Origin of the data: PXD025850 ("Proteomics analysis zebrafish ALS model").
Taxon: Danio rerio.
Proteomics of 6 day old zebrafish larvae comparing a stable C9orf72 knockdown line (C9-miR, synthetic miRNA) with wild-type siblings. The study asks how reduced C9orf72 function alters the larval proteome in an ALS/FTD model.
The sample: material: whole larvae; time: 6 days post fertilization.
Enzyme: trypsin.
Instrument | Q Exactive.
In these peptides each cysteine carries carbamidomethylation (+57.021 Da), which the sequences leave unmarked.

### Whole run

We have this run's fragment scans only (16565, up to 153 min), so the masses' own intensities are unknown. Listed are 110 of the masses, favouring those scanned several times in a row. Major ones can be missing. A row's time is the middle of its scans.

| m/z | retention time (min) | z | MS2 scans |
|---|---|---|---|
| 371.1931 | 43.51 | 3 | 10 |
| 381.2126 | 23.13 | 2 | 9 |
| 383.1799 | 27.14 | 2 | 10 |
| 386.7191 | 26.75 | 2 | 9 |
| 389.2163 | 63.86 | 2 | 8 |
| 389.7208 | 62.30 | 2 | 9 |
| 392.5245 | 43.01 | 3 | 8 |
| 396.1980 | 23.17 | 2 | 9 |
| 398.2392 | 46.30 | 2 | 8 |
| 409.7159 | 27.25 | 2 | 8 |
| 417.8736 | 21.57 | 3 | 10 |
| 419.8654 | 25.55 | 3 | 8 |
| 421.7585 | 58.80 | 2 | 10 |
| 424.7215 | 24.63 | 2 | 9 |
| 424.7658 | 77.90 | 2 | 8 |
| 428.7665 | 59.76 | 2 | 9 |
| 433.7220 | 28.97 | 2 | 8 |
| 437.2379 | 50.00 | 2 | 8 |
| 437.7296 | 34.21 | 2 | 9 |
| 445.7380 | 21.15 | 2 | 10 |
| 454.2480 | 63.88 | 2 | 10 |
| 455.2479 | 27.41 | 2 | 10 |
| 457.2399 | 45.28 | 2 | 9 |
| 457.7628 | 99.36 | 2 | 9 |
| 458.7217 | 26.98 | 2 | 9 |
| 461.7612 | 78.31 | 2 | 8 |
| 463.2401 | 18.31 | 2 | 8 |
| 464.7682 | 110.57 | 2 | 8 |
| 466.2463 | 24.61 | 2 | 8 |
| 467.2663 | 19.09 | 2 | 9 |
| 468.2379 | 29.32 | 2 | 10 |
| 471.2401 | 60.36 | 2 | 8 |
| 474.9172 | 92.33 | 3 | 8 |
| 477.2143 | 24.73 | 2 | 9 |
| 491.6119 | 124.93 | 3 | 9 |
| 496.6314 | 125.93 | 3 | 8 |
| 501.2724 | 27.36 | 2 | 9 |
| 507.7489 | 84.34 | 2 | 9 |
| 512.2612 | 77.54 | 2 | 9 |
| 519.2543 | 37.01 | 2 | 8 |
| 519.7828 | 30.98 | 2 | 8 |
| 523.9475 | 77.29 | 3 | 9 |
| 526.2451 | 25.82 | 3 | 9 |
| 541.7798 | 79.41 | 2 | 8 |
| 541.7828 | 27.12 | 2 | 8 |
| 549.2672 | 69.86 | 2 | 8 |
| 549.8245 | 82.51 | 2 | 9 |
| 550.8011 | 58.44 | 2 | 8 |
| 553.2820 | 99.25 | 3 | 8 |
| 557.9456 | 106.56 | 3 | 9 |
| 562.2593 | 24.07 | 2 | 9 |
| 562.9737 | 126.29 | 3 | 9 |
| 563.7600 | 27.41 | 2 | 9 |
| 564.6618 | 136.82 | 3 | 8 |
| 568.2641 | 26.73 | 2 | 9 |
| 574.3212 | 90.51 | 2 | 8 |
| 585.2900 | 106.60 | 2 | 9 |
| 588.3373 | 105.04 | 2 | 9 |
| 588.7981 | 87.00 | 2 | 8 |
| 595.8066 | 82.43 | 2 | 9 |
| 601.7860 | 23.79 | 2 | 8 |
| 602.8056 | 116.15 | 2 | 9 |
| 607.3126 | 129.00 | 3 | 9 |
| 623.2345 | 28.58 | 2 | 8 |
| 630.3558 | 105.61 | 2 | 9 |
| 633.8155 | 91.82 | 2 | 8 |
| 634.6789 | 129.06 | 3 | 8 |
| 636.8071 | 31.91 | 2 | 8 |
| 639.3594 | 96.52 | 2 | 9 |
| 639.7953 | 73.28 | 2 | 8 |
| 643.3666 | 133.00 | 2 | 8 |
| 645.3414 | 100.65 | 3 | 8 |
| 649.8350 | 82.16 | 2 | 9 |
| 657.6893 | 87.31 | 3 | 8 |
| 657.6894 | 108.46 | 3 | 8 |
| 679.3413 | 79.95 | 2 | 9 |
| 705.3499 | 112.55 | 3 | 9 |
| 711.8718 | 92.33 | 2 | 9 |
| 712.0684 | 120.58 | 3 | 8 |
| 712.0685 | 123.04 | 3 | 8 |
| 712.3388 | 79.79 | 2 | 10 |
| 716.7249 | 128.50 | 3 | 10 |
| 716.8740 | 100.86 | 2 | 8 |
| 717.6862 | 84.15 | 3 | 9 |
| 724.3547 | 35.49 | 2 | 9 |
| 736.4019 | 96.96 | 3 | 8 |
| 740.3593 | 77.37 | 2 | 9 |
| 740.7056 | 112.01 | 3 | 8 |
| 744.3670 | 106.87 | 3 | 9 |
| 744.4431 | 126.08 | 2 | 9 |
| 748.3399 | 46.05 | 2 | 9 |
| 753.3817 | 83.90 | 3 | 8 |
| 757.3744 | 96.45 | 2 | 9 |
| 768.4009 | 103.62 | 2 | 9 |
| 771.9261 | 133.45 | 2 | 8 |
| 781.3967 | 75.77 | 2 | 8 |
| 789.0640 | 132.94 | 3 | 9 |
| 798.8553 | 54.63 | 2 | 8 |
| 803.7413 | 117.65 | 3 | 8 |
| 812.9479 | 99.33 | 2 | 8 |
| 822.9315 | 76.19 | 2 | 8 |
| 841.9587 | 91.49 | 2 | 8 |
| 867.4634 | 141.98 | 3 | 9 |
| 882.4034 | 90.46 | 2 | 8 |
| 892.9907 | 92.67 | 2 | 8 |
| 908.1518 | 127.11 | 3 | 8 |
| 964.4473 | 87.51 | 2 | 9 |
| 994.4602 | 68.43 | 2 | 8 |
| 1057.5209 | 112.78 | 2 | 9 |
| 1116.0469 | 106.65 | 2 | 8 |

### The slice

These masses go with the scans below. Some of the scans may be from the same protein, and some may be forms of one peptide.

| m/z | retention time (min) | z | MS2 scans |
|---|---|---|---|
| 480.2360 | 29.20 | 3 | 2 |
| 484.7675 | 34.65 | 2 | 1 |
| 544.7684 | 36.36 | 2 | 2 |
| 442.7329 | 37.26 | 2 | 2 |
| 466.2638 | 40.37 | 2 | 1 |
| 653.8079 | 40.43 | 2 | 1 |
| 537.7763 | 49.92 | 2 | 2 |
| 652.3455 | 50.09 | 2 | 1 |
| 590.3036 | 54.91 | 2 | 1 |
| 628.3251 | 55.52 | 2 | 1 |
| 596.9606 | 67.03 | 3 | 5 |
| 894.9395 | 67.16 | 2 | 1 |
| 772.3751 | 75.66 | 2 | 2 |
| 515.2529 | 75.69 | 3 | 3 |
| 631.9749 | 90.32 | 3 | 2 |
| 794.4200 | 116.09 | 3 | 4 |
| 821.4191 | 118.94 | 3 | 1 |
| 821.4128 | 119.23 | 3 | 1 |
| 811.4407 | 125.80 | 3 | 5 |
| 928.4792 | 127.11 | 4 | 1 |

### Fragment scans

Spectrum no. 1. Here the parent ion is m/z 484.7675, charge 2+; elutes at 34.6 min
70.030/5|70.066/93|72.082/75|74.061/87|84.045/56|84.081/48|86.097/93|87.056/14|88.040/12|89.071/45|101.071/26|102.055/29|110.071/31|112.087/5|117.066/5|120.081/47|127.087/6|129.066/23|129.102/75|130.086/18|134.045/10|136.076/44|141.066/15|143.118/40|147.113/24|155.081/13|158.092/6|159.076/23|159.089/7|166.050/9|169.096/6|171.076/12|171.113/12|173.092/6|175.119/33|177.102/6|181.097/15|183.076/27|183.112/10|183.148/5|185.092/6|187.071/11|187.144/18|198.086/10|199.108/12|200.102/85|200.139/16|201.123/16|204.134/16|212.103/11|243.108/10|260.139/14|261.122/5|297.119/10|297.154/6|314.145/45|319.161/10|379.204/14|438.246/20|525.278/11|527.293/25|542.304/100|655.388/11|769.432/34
Candidate: AQNIPAQAR
Match confidence: confident, 98%
From: Phospholipase B1, membrane-associated isoform X1 (plb1, A0AC58HRP9)
What each peak is: 175.119 y1 | 542.304 y5 | 655.388 y6 | 769.432 y7 | 200.102 b2 | 314.145 b3 | 158.092 y1-17 | 525.278 y5-17 | 183.076 b2-17 | 297.119 b3-17 | 297.154 int(PAQ) | 70.066 Imm-P | 84.045 Imm-Q-17 | 86.097 Imm-L/I | 87.056 Imm-N | 101.071 Imm-Q | 112.087 Imm-R-17

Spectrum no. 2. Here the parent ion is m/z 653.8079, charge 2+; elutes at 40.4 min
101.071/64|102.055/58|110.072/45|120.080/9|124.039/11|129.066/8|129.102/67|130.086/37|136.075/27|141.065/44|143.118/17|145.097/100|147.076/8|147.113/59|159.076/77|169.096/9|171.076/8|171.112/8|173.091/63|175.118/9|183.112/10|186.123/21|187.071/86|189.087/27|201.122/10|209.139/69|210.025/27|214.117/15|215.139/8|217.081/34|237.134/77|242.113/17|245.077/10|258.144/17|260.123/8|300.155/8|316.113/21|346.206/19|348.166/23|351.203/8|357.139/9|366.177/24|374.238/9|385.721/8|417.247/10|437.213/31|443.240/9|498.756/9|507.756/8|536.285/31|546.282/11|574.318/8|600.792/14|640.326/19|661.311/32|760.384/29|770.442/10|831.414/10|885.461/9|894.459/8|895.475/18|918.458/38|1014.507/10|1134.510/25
Candidate: TASESAVDEAAQK
Match confidence: confident, 99%
From: Protein piccolo isoform X1 (pcloa, A0AC58J9N3)
What each peak is: 147.113 y1 | 346.206 y3 | 417.247 y4 | 546.282 y5 | 661.311 y6 | 760.384 y7 | 831.414 y8 | 918.458 y9 | 1134.510 y11 | 173.091 b2 | 260.123 b3 | 129.102 y1-18 | 130.086 y1-17 | 258.144 y2-17 | 242.113 b3-18 | 145.097 a2 | 316.113 int(DEA) | 101.071 Imm-Q | 102.055 Imm-E

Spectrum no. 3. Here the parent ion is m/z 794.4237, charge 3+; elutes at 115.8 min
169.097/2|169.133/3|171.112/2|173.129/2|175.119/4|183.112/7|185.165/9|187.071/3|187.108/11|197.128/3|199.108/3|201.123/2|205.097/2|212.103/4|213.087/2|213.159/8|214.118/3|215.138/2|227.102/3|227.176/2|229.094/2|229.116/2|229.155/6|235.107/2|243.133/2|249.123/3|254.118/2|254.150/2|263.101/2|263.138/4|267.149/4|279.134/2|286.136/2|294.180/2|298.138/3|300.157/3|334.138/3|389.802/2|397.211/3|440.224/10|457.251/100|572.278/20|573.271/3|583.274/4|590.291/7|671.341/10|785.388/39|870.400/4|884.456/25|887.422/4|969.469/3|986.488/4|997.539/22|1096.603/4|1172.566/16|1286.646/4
Candidate: FTLNNPEAVEGLVLVNVDPNAR
Match confidence: confident, 99%
From: Protein NDRG2 (ndrg2, Q5PR98)
What each peak is: 175.119 y1 | 457.251 y4 | 572.278 y5 | 671.341 y6 | 785.388 y7 | 884.456 y8 | 997.539 y9 | 1096.603 y10 | 249.123 b2 | 590.291 b5 | 887.422 b8 | 986.488 b9 | 1172.566 b11 | 440.224 y4-17 | 573.271 b5-17 | 870.400 b8-17 | 969.469 b9-17 | 171.112 int(AV) | 185.165 int(LV-28) | 187.071 int(EG) | 197.128 int(TL-18) | 199.108 int(PE-28) | 201.123 int(VE-28) | 212.103 int(NP) | 213.087 int(DP) | 213.159 int(LV) | 214.118 int(VN) | 215.138 int(TL) | 227.102 int(PE) | 229.094 int(NN) | 229.116 int(VE) | 298.138 int(PEA) | 300.157 int(EAV) | 583.274 int(PEAVEG)

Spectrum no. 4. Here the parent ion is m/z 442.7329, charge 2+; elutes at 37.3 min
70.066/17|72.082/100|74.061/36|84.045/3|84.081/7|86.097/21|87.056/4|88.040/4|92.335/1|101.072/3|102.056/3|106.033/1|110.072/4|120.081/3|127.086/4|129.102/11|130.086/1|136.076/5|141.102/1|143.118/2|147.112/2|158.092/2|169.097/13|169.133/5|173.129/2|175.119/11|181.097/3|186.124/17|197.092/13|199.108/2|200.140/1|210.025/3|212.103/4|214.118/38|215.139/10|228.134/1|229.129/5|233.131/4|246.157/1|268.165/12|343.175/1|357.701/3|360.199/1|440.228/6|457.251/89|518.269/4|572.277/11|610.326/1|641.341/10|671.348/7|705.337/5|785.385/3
Against scan 3, the neutral mass is about 1496.80 Da lighter. Recurring here: that scan's y1, y4, y5, y6 and y7.
Candidate: VNVDPNAR
Match confidence: confident, 99%
From: Protein NDRG2 (ndrg2, Q5PR98)
What each peak is: 175.119 y1 | 246.157 y2 | 360.199 y3 | 457.251 y4 | 229.129 y4^2+ | 572.277 y5 | 671.348 y6 | 785.385 y7 | 214.118 b2 | 158.092 y1-17 | 343.175 y3-17 | 440.228 y4-17 | 197.092 b2-17 | 186.124 a2 | 212.103 int(PN) | 70.066 Imm-P | 72.082 Imm-V | 87.056 Imm-N | 88.040 Imm-D

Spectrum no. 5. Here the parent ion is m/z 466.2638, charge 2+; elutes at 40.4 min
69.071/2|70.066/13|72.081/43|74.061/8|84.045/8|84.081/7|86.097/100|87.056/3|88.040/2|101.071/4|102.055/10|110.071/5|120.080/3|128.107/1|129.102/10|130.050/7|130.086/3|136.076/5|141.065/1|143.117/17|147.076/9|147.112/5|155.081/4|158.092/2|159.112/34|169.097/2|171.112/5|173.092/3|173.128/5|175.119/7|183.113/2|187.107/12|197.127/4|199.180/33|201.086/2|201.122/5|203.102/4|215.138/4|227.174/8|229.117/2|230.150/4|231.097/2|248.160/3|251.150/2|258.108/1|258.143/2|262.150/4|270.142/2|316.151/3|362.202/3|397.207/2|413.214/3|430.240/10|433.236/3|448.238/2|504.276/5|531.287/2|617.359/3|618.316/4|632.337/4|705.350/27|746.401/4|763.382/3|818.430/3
Candidate: LLSSTPASR
Match confidence: confident, 99%
From: Collagen alpha-1(XXVIII) chain (col28a2a, F1QAB3)
What each peak is: 175.119 y1 | 262.150 y2 | 430.240 y4 | 531.287 y5 | 618.316 y6 | 705.350 y7 | 818.430 y8 | 227.174 b2 | 158.092 y1-17 | 413.214 y4-17 | 199.180 a2 | 169.097 int(PA) | 173.128 int(LS-28) | 183.113 int(LS-18) | 201.122 int(LS) | 270.142 int(TPA) | 70.066 Imm-P | 74.061 Imm-T | 86.097 Imm-L/I
Another precursor seems to contribute: SVELAANTK, charge 2, m/z 466.76; its peaks: 147.112 y1 | 187.107 b2 | 248.160 y2 | 316.151 b3 | 362.202 y3 | 433.236 y4 | 504.276 y5 | 617.359 y6 | 746.401 y7

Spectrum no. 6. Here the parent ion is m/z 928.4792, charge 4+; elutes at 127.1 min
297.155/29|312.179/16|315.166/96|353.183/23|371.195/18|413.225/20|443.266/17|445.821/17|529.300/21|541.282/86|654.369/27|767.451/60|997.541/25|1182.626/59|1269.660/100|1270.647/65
Candidate: LSNLTSSLSDQIISHLFSQQELSANTELIQTHR
Match confidence: fairly confident, 90%
From: Protein NDRG2 (ndrg2, Q5PR98)
What each peak is: 312.179 y2 | 413.225 y3 | 541.282 y4 | 654.369 y5 | 767.451 y6 | 997.541 y8 | 371.195 y9^3+ | 1182.626 y10 | 1269.660 y11 | 315.166 b3 | 529.300 b5 | 297.155 b3-18

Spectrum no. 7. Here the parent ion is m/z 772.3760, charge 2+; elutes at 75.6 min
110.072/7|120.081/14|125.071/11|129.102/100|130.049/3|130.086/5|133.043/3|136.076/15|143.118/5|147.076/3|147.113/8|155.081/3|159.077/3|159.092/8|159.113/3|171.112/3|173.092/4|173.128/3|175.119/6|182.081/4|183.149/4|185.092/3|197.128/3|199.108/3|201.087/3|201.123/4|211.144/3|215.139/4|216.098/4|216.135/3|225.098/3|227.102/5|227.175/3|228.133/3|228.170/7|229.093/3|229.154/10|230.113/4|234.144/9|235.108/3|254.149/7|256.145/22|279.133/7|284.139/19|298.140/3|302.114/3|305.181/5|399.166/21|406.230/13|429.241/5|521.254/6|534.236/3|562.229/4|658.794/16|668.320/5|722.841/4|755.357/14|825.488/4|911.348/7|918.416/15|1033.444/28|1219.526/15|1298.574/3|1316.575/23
Candidate: VKPWDYSFDTASK
Match confidence: confident, 99%
From: glycogenin glucosyltransferase (gyg1a, Q803Q1)
What each peak is: 147.113 y1 | 234.144 y2 | 305.181 y3 | 406.230 y4 | 521.254 y5 | 668.320 y6 | 755.357 y7 | 918.416 y8 | 1033.444 y9 | 1219.526 y10 | 1316.575 y11 | 658.794 y11^2+ | 722.841 y12^2+ | 228.170 b2 | 129.102 y1-18 | 130.086 y1-17 | 216.135 y2-18 | 1298.574 y11-18 | 211.144 b2-17 | 399.166 int(PWD) | 562.229 int(PWDY) | 120.081 Imm-F | 136.076 Imm-Y | 159.092 Imm-W

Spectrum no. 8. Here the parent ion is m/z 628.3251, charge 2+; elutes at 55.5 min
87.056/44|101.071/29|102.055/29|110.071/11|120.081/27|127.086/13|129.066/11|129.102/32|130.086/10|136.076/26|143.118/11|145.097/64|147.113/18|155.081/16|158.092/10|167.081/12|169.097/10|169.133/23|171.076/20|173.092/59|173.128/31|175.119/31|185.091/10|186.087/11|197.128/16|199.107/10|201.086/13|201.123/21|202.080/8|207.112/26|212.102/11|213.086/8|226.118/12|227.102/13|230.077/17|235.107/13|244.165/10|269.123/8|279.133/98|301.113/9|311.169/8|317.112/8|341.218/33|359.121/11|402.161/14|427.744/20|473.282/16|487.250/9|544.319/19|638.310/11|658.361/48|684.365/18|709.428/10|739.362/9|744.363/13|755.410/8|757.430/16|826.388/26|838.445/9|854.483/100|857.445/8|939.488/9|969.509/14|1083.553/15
Candidate: TANDPVNAANLR
Match confidence: confident, 99%
From: Collagen alpha-1(XXVIII) chain (col28a2a, F1QAB3)
What each peak is: 175.119 y1 | 473.282 y4 | 544.319 y5 | 658.361 y6 | 757.430 y7 | 854.483 y8 | 427.744 y8^2+ | 969.509 y9 | 1083.553 y10 | 173.092 b2 | 402.161 b4 | 158.092 y1-17 | 155.081 b2-18 | 269.123 b3-18 | 145.097 a2 | 301.113 int(AND) | 311.169 int(PVN) | 87.056 Imm-N

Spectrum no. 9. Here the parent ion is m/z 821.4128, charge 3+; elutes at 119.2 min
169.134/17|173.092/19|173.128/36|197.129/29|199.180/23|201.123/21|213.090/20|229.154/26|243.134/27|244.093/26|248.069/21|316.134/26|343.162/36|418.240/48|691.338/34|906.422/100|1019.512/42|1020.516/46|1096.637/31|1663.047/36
Candidate: GVWSVQFSPVDQILGSASADGSVR
Match confidence: tentative, 60%
From: Transducin beta-like protein 3 (tbl3, Q5U3Q5), if the peptide is right
What each peak is: 418.240 y4 | 691.338 y7 | 906.422 y10 | 1019.512 y11 | 244.093 int(ADG) | 343.162 int(VDQ) | 1020.516 y11 isotope

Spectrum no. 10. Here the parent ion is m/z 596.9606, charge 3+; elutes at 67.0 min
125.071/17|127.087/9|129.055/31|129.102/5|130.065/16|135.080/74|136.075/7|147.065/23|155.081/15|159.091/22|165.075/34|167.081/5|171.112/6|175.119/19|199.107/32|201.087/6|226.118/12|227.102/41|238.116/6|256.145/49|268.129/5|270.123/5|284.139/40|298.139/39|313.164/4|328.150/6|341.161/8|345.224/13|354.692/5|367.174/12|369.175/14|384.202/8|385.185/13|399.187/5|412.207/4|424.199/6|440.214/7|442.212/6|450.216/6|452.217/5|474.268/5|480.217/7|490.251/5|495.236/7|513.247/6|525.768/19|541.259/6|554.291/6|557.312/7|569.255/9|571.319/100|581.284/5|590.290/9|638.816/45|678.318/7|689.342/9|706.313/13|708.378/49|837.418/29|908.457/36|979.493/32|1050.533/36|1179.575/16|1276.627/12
Candidate: AGPWTPEAAAEHPEAVR
Match confidence: confident, 99%
From: Betaine--homocysteine S-methyltransferase 1 (bhmt, Q32LQ4)
What each peak is: 175.119 y1 | 345.224 y3 | 474.268 y4 | 571.319 y5 | 708.378 y6 | 354.692 y6^2+ | 837.418 y7 | 908.457 y8 | 979.493 y9 | 490.251 y9^2+ | 1050.533 y10 | 525.768 y10^2+ | 1179.575 y11 | 590.290 y11^2+ | 1276.627 y12 | 638.816 y12^2+ | 689.342 y13^2+ | 226.118 b3 | 513.247 b5 | 554.291 y5-17 | 581.284 y11-18^2+ | 495.236 b5-18 | 127.087 int(GP-28) | 155.081 int(GP) | 171.112 int(AV) | 199.107 int(TP) | 201.087 int(EA) | 227.102 int(PE) | 256.145 int(PW-28) | 284.139 int(PW) | 298.139 int(PEA) | 328.150 int(TPE) | 341.161 int(GPW) | 367.174 int(PWT-18) | 369.175 int(PEAA) | 385.185 int(PWT) | 399.187 int(TPEA) | 440.214 int(PEAAA) | 569.255 int(PEAAAE) | 159.091 Imm-W

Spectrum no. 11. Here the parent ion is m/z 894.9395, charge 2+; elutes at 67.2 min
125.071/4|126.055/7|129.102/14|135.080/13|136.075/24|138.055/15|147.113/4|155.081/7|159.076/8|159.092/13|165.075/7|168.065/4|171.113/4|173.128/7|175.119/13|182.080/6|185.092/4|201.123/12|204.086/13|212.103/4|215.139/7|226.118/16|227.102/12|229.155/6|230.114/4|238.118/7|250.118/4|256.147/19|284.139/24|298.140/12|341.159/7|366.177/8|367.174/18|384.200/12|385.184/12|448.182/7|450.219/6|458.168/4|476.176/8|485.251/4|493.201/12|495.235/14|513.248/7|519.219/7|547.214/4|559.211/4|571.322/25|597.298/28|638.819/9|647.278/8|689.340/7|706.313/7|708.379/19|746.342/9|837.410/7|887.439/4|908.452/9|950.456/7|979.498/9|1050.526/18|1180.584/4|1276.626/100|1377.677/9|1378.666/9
Same neutral mass as scan 10, at another charge and at about the same time. The peaks in common include that scan's y6, y7, y8, y9, y10, y12, y12^2+ and y13^2+.
Candidate: AGPWTPEAAAEHPEAVR
Match confidence: confident, 99%
From: Betaine--homocysteine S-methyltransferase 1 (bhmt, Q32LQ4)
What each peak is: 175.119 y1 | 571.322 y5 | 708.379 y6 | 837.410 y7 | 908.452 y8 | 979.498 y9 | 1050.526 y10 | 1276.626 y12 | 638.819 y12^2+ | 1377.677 y13 | 689.340 y13^2+ | 226.118 b3 | 513.248 b5 | 495.235 b5-18 | 485.251 a5 | 298.140 int(PEA) | 341.159 int(GPW) | 493.201 int(EHPE) | 159.092 Imm-W

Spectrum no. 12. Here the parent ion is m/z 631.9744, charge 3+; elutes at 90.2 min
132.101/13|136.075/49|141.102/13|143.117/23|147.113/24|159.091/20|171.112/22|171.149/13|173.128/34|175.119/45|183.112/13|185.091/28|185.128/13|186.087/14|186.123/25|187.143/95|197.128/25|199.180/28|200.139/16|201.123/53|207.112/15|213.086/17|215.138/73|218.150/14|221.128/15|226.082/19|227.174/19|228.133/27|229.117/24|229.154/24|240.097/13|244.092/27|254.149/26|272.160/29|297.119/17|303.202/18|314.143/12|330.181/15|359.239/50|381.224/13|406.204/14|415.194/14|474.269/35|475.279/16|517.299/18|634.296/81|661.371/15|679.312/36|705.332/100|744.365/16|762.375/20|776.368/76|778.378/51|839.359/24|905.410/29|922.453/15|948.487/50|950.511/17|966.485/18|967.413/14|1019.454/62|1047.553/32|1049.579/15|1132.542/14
Candidate: LSFTGQQINEAACDLAR
Match confidence: confident, 99%
From: Betaine--homocysteine S-methyltransferase 1 (bhmt, Q32LQ4)
What each peak is: 175.119 y1 | 359.239 y3 | 474.269 y4 | 634.296 y5 | 705.332 y6 | 776.368 y7 | 905.410 y8 | 1019.454 y9 | 1132.542 y10 | 201.123 b2 | 762.375 b7 | 183.112 b2-18 | 330.181 b3-18 | 744.365 b7-18 | 173.128 a2 | 314.143 int(GQQ) | 415.194 int(TGQQ)

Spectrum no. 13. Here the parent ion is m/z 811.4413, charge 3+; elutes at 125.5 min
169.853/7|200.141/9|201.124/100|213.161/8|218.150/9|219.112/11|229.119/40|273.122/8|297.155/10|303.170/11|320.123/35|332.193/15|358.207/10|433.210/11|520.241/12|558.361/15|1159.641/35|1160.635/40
Candidate: DLDGFLVGGASLKPEFIDIINAK
Match confidence: tentative, 60%
From: Triosephosphate isomerase B (tpi1b, Q90XG0), if the peptide is right
What each peak is: 218.150 y2 | 332.193 y3 | 558.361 y5 | 1159.641 y10 | 229.119 b2 | 200.141 y2-18 | 201.124 a2 | 213.161 int(LV) | 273.122 int(GGAS) | 320.123 int(DGF) | 433.210 int(LDGF) | 1160.635 y10 isotope

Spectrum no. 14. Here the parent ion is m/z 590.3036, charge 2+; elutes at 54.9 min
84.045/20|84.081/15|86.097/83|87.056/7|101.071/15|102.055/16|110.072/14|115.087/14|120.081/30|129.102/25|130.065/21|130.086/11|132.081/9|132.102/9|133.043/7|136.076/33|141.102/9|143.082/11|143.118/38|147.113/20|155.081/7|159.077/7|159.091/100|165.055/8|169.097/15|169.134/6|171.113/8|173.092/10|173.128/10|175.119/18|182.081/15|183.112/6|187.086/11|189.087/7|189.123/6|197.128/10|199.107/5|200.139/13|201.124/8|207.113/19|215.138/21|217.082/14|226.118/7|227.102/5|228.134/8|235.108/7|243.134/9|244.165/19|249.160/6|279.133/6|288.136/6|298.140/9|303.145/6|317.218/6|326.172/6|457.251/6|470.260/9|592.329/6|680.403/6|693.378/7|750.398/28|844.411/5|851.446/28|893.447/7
Candidate: AAWTGTSTSGIK
Match confidence: confident, 99%
From: Activator of 90 kDa heat shock protein ATPase homolog 1 (ahsa1b, Q7SXN3)
What each peak is: 147.113 y1 | 317.218 y3 | 592.329 y6 | 693.378 y7 | 750.398 y8 | 851.446 y9 | 143.082 b2 | 129.102 y1-18 | 130.086 y1-17 | 115.087 a2 | 84.081 Imm-K-17 | 86.097 Imm-L/I | 159.091 Imm-W

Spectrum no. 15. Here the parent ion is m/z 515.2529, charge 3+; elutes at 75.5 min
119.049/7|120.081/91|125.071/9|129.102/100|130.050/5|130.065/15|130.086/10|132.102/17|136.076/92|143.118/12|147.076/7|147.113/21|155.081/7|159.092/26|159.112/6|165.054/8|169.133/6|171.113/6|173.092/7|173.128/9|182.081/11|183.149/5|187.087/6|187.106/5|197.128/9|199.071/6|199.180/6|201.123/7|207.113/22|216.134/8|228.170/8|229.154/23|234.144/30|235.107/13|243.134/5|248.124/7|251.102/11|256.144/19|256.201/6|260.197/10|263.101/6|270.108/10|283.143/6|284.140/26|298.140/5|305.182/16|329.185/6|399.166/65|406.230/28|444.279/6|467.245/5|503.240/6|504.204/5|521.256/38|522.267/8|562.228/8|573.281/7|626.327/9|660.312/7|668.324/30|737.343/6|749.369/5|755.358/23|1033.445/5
The same neutral mass as scan 7, in a different charge state and at about the same time. The peaks in common include scan 7's y1, y2, y3, y4, y5, y6, y7 and y9.
Candidate: VKPWDYSFDTASK
Match confidence: confident, 99%
From: glycogenin glucosyltransferase (gyg1a, Q803Q1)
What each peak is: 147.113 y1 | 234.144 y2 | 305.182 y3 | 406.230 y4 | 521.256 y5 | 668.324 y6 | 755.358 y7 | 1033.445 y9 | 228.170 b2 | 626.327 b5 | 129.102 y1-18 | 130.086 y1-17 | 216.134 y2-18 | 503.240 y5-18 | 737.343 y7-18 | 155.081 int(TA-18) | 173.092 int(TA) | 207.113 int(SF-28) | 235.107 int(SF) | 251.102 int(YS) | 256.144 int(PW-28) | 263.101 int(FD) | 284.140 int(PW) | 399.166 int(PWD) | 562.228 int(PWDY) | 120.081 Imm-F | 136.076 Imm-Y | 159.092 Imm-W

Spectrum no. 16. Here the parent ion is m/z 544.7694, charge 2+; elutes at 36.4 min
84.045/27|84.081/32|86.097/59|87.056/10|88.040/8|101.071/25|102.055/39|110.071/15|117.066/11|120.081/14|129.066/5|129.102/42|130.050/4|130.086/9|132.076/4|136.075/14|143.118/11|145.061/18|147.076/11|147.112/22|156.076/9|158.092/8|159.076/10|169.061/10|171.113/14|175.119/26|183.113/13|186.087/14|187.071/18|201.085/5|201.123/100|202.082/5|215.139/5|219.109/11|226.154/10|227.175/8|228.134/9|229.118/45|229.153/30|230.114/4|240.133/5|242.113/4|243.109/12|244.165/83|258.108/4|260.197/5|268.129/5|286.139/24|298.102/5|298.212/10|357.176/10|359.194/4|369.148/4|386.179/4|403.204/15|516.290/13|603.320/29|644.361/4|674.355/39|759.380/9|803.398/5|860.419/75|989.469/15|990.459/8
Candidate: VEGEASINNR
Match confidence: confident, 99%
From: Activator of 90 kDa heat shock protein ATPase homolog 1 (ahsa1b, Q7SXN3)
What each peak is: 175.119 y1 | 403.204 y3 | 516.290 y4 | 603.320 y5 | 674.355 y6 | 803.398 y7 | 860.419 y8 | 989.469 y9 | 229.118 b2 | 286.139 b3 | 158.092 y1-17 | 386.179 y3-17 | 268.129 b3-18 | 201.123 a2 | 159.076 int(AS) | 169.061 int(EG-18) | 187.071 int(EG) | 201.085 int(EA) | 228.134 int(IN) | 258.108 int(GEA) | 84.045 Imm-E-18 | 86.097 Imm-L/I | 87.056 Imm-N | 102.055 Imm-E

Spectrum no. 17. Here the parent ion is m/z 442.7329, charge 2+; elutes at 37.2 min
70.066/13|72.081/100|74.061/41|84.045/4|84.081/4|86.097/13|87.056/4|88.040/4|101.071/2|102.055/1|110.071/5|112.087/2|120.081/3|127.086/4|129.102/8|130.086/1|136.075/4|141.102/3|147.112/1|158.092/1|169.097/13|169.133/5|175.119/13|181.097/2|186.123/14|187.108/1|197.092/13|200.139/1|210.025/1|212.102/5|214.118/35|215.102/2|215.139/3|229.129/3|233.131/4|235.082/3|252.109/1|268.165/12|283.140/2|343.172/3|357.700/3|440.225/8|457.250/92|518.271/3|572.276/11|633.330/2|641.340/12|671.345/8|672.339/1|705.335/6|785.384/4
Same precursor as scan 4 and at about the same time. The peaks in common include scan 4's b2, y1, y4, y4^2+, y5, y6 and y7.
Candidate: VNVDPNAR
Match confidence: confident, 99%
From: Protein NDRG2 (ndrg2, Q5PR98)
What each peak is: 175.119 y1 | 457.250 y4 | 229.129 y4^2+ | 572.276 y5 | 671.345 y6 | 785.384 y7 | 214.118 b2 | 158.092 y1-17 | 343.172 y3-17 | 440.225 y4-17 | 197.092 b2-17 | 186.123 a2 | 187.108 int(VD-28) | 212.102 int(PN) | 215.102 int(VD) | 283.140 int(PNA) | 70.066 Imm-P | 72.081 Imm-V | 87.056 Imm-N | 88.040 Imm-D | 112.087 Imm-R-17

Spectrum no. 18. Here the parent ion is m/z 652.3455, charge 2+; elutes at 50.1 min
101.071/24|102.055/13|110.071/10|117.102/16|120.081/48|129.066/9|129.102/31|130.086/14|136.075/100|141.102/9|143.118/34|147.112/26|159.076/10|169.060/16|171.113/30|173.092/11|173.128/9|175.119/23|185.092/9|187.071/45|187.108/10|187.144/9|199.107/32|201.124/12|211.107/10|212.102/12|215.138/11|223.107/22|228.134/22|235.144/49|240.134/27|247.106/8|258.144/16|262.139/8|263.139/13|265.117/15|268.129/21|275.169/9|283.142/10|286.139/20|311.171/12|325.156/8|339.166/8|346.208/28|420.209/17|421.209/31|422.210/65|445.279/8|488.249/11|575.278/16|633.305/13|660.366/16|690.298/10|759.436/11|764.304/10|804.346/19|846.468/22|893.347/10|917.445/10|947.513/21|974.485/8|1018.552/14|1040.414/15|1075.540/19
Candidate: EGVATSVNTVAQK
Match confidence: confident, 99%
From: Gamma1b-synuclein (sncga, Q568R9)
What each peak is: 147.112 y1 | 275.169 y2 | 346.208 y3 | 445.279 y4 | 660.366 y6 | 759.436 y7 | 846.468 y8 | 947.513 y9 | 1018.552 y10 | 187.071 b2 | 286.139 b3 | 129.102 y1-18 | 130.086 y1-17 | 169.060 b2-18 | 268.129 b3-18 | 339.166 b4-18 | 102.055 a1 | 159.076 a2 | 258.144 a3 | 228.134 int(GVA) | 101.071 Imm-Q

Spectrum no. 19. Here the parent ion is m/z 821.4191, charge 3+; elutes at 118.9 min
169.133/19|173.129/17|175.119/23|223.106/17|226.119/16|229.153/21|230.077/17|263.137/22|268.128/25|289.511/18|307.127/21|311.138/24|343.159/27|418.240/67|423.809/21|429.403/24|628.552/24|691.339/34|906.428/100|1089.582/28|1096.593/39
Candidate: GVWSVQFSPVDQILGSASADGSVR
Match confidence: tentative, 60%
From: Transducin beta-like protein 3 (tbl3, Q5U3Q5), if the peptide is right
What each peak is: 175.119 y1 | 418.240 y4 | 691.339 y7 | 906.428 y10 | 343.159 int(VDQ)

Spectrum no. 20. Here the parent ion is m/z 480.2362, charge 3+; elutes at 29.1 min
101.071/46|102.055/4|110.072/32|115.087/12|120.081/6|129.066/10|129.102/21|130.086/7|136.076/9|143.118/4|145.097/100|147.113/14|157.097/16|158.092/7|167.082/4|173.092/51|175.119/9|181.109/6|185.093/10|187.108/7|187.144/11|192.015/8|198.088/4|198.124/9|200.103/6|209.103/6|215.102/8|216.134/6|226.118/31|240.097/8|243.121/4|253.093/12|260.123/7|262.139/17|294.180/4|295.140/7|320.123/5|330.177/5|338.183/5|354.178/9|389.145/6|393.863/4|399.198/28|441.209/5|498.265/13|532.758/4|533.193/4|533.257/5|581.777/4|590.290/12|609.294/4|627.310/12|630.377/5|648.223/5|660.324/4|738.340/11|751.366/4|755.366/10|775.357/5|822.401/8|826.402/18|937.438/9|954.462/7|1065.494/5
Candidate: TASPQQAQEVHDK
Match confidence: confident, 99%
From: Triosephosphate isomerase B (tpi1b, Q90XG0)
What each peak is: 147.113 y1 | 262.139 y2 | 399.198 y3 | 200.103 y3^2+ | 498.265 y4 | 627.310 y5 | 755.366 y6 | 826.402 y7 | 954.462 y8 | 590.290 y10^2+ | 393.863 y10^3+ | 173.092 b2 | 260.123 b3 | 129.102 y1-18 | 130.086 y1-17 | 609.294 y5-18 | 738.340 y6-17 | 937.438 y8-17 | 1065.494 y9-17 | 532.758 y9-18^2+ | 581.777 y10-17^2+ | 660.324 y12-18^2+ | 145.097 a2 | 157.097 int(SP-28) | 167.082 int(SP-18) | 185.093 int(SP) | 198.124 int(PQ-28) | 226.118 int(PQ) | 253.093 int(HD) | 354.178 int(PQQ) | 441.209 int(SPQQ) | 101.071 Imm-Q | 102.055 Imm-E | 110.072 Imm-H | 533.257 y9-18^2+ isotope

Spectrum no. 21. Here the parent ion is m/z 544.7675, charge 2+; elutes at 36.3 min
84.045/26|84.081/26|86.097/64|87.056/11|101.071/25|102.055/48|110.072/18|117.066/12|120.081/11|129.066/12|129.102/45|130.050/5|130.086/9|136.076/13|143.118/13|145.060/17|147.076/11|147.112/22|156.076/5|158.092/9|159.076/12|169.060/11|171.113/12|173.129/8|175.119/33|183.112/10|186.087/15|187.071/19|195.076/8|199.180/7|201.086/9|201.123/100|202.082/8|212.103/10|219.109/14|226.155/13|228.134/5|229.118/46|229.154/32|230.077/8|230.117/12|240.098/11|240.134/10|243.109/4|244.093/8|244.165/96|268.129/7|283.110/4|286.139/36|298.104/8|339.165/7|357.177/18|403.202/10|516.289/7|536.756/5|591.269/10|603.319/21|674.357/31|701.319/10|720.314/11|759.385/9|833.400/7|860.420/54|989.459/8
The same precursor as scan 16 and at about the same time. Recurring here: that scan's b3, y1, y3, y4, y5, y6, y8 and y9.
Candidate: VEGEASINNR
Match confidence: fairly confident, 90%
From: Activator of 90 kDa heat shock protein ATPase homolog 1 (ahsa1b, Q7SXN3)
What each peak is: 175.119 y1 | 403.202 y3 | 516.289 y4 | 603.319 y5 | 674.357 y6 | 860.420 y8 | 989.459 y9 | 229.118 b2 | 286.139 b3 | 158.092 y1-17 | 268.129 b3-18 | 201.123 a2 | 84.045 Imm-E-18 | 86.097 Imm-L/I | 87.056 Imm-N | 102.055 Imm-E

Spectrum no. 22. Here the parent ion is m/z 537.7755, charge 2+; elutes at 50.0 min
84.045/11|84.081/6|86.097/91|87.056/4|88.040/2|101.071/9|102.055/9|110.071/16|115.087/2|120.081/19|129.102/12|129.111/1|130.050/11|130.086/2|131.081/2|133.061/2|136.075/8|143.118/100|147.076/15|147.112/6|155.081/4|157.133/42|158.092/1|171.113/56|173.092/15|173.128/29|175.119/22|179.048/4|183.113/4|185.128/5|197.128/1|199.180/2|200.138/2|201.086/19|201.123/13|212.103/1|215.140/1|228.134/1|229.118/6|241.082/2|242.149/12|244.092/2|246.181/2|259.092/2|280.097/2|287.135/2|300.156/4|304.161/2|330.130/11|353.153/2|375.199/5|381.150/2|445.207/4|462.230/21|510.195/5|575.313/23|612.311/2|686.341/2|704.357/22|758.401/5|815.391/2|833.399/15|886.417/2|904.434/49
Candidate: AVAEELSAER
Match confidence: confident, 99%
From: Betaine--homocysteine S-methyltransferase 1 (bhmt, Q32LQ4)
What each peak is: 175.119 y1 | 304.161 y2 | 375.199 y3 | 462.230 y4 | 575.313 y5 | 704.357 y6 | 833.399 y7 | 904.434 y8 | 171.113 b2 | 242.149 b3 | 158.092 y1-17 | 287.135 y2-17 | 445.207 y4-17 | 686.341 y6-18 | 815.391 y7-18 | 886.417 y8-18 | 143.118 a2 | 173.092 int(AE-28) | 173.128 int(LS-28) | 183.113 int(LS-18) | 201.086 int(AE) | 201.123 int(LS) | 241.082 int(EE-18) | 259.092 int(EE) | 300.156 int(VAE) | 330.130 int(AEE) | 84.045 Imm-E-18 | 86.097 Imm-L/I | 102.055 Imm-E

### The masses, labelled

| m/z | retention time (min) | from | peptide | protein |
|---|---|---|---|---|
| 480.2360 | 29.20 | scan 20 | TASPQQAQEVHDK | tpi1b |
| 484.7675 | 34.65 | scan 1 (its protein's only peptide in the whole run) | AQNIPAQAR | plb1 (rests on one peptide) |
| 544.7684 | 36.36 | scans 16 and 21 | VEGEASINNR | ahsa1b |
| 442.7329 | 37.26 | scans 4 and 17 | VNVDPNAR | ndrg2 |
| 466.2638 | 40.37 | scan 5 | LLSSTPASR | col28a2a |
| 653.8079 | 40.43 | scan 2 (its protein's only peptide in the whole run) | TASESAVDEAAQK | pcloa (rests on one peptide) |
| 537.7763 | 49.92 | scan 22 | AVAEELSAER | bhmt |
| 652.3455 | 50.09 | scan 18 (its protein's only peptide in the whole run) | EGVATSVNTVAQK | sncga (rests on one peptide) |
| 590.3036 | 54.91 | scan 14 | AAWTGTSTSGIK | ahsa1b |
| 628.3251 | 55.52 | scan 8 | TANDPVNAANLR | col28a2a |
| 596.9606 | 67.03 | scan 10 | AGPWTPEAAAEHPEAVR | bhmt |
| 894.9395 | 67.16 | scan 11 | AGPWTPEAAAEHPEAVR | bhmt |
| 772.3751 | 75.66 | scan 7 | VKPWDYSFDTASK | gyg1a |
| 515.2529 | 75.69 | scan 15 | VKPWDYSFDTASK | gyg1a |
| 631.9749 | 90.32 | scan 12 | LSFTGQQINEAACDLAR | bhmt |
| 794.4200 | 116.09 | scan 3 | FTLNNPEAVEGLVLVNVDPNAR | ndrg2 |
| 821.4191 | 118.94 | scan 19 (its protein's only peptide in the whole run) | GVWSVQFSPVDQILGSASADGSVR (uncertain) | tbl3, if the peptide is right (rests on one peptide) |
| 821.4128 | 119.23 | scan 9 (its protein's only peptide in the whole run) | GVWSVQFSPVDQILGSASADGSVR (uncertain) | tbl3, if the peptide is right (rests on one peptide) |
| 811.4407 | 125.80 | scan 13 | DLDGFLVGGASLKPEFIDIINAK (uncertain) | tpi1b, if the peptide is right |
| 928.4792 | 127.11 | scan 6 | LSNLTSSLSDQIISHLFSQQELSANTELIQTHR | ndrg2 |

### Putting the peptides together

- Scans 3, 4, 6 and 17: 3 peptides of Protein NDRG2 (ndrg2, Q5PR98). These scans cover residues 155-176 and 186-218 of its 368 residues.
- Scans 5 and 8: 2 peptides of Collagen alpha-1(XXVIII) chain (col28a2a, F1QAB3). These scans cover residues 205-225 of its 1208 residues.
- Scans 10, 11, 12 and 22: 3 peptides of Betaine--homocysteine S-methyltransferase 1 (bhmt, Q32LQ4). These scans cover residues 38-54, 87-103 and 304-313 of its 400 residues.
- Scans 14, 16 and 21: 2 peptides of Activator of 90 kDa heat shock protein ATPase homolog 1 (ahsa1b, Q7SXN3). These scans cover residues 64-73 and 87-98 of its 338 residues.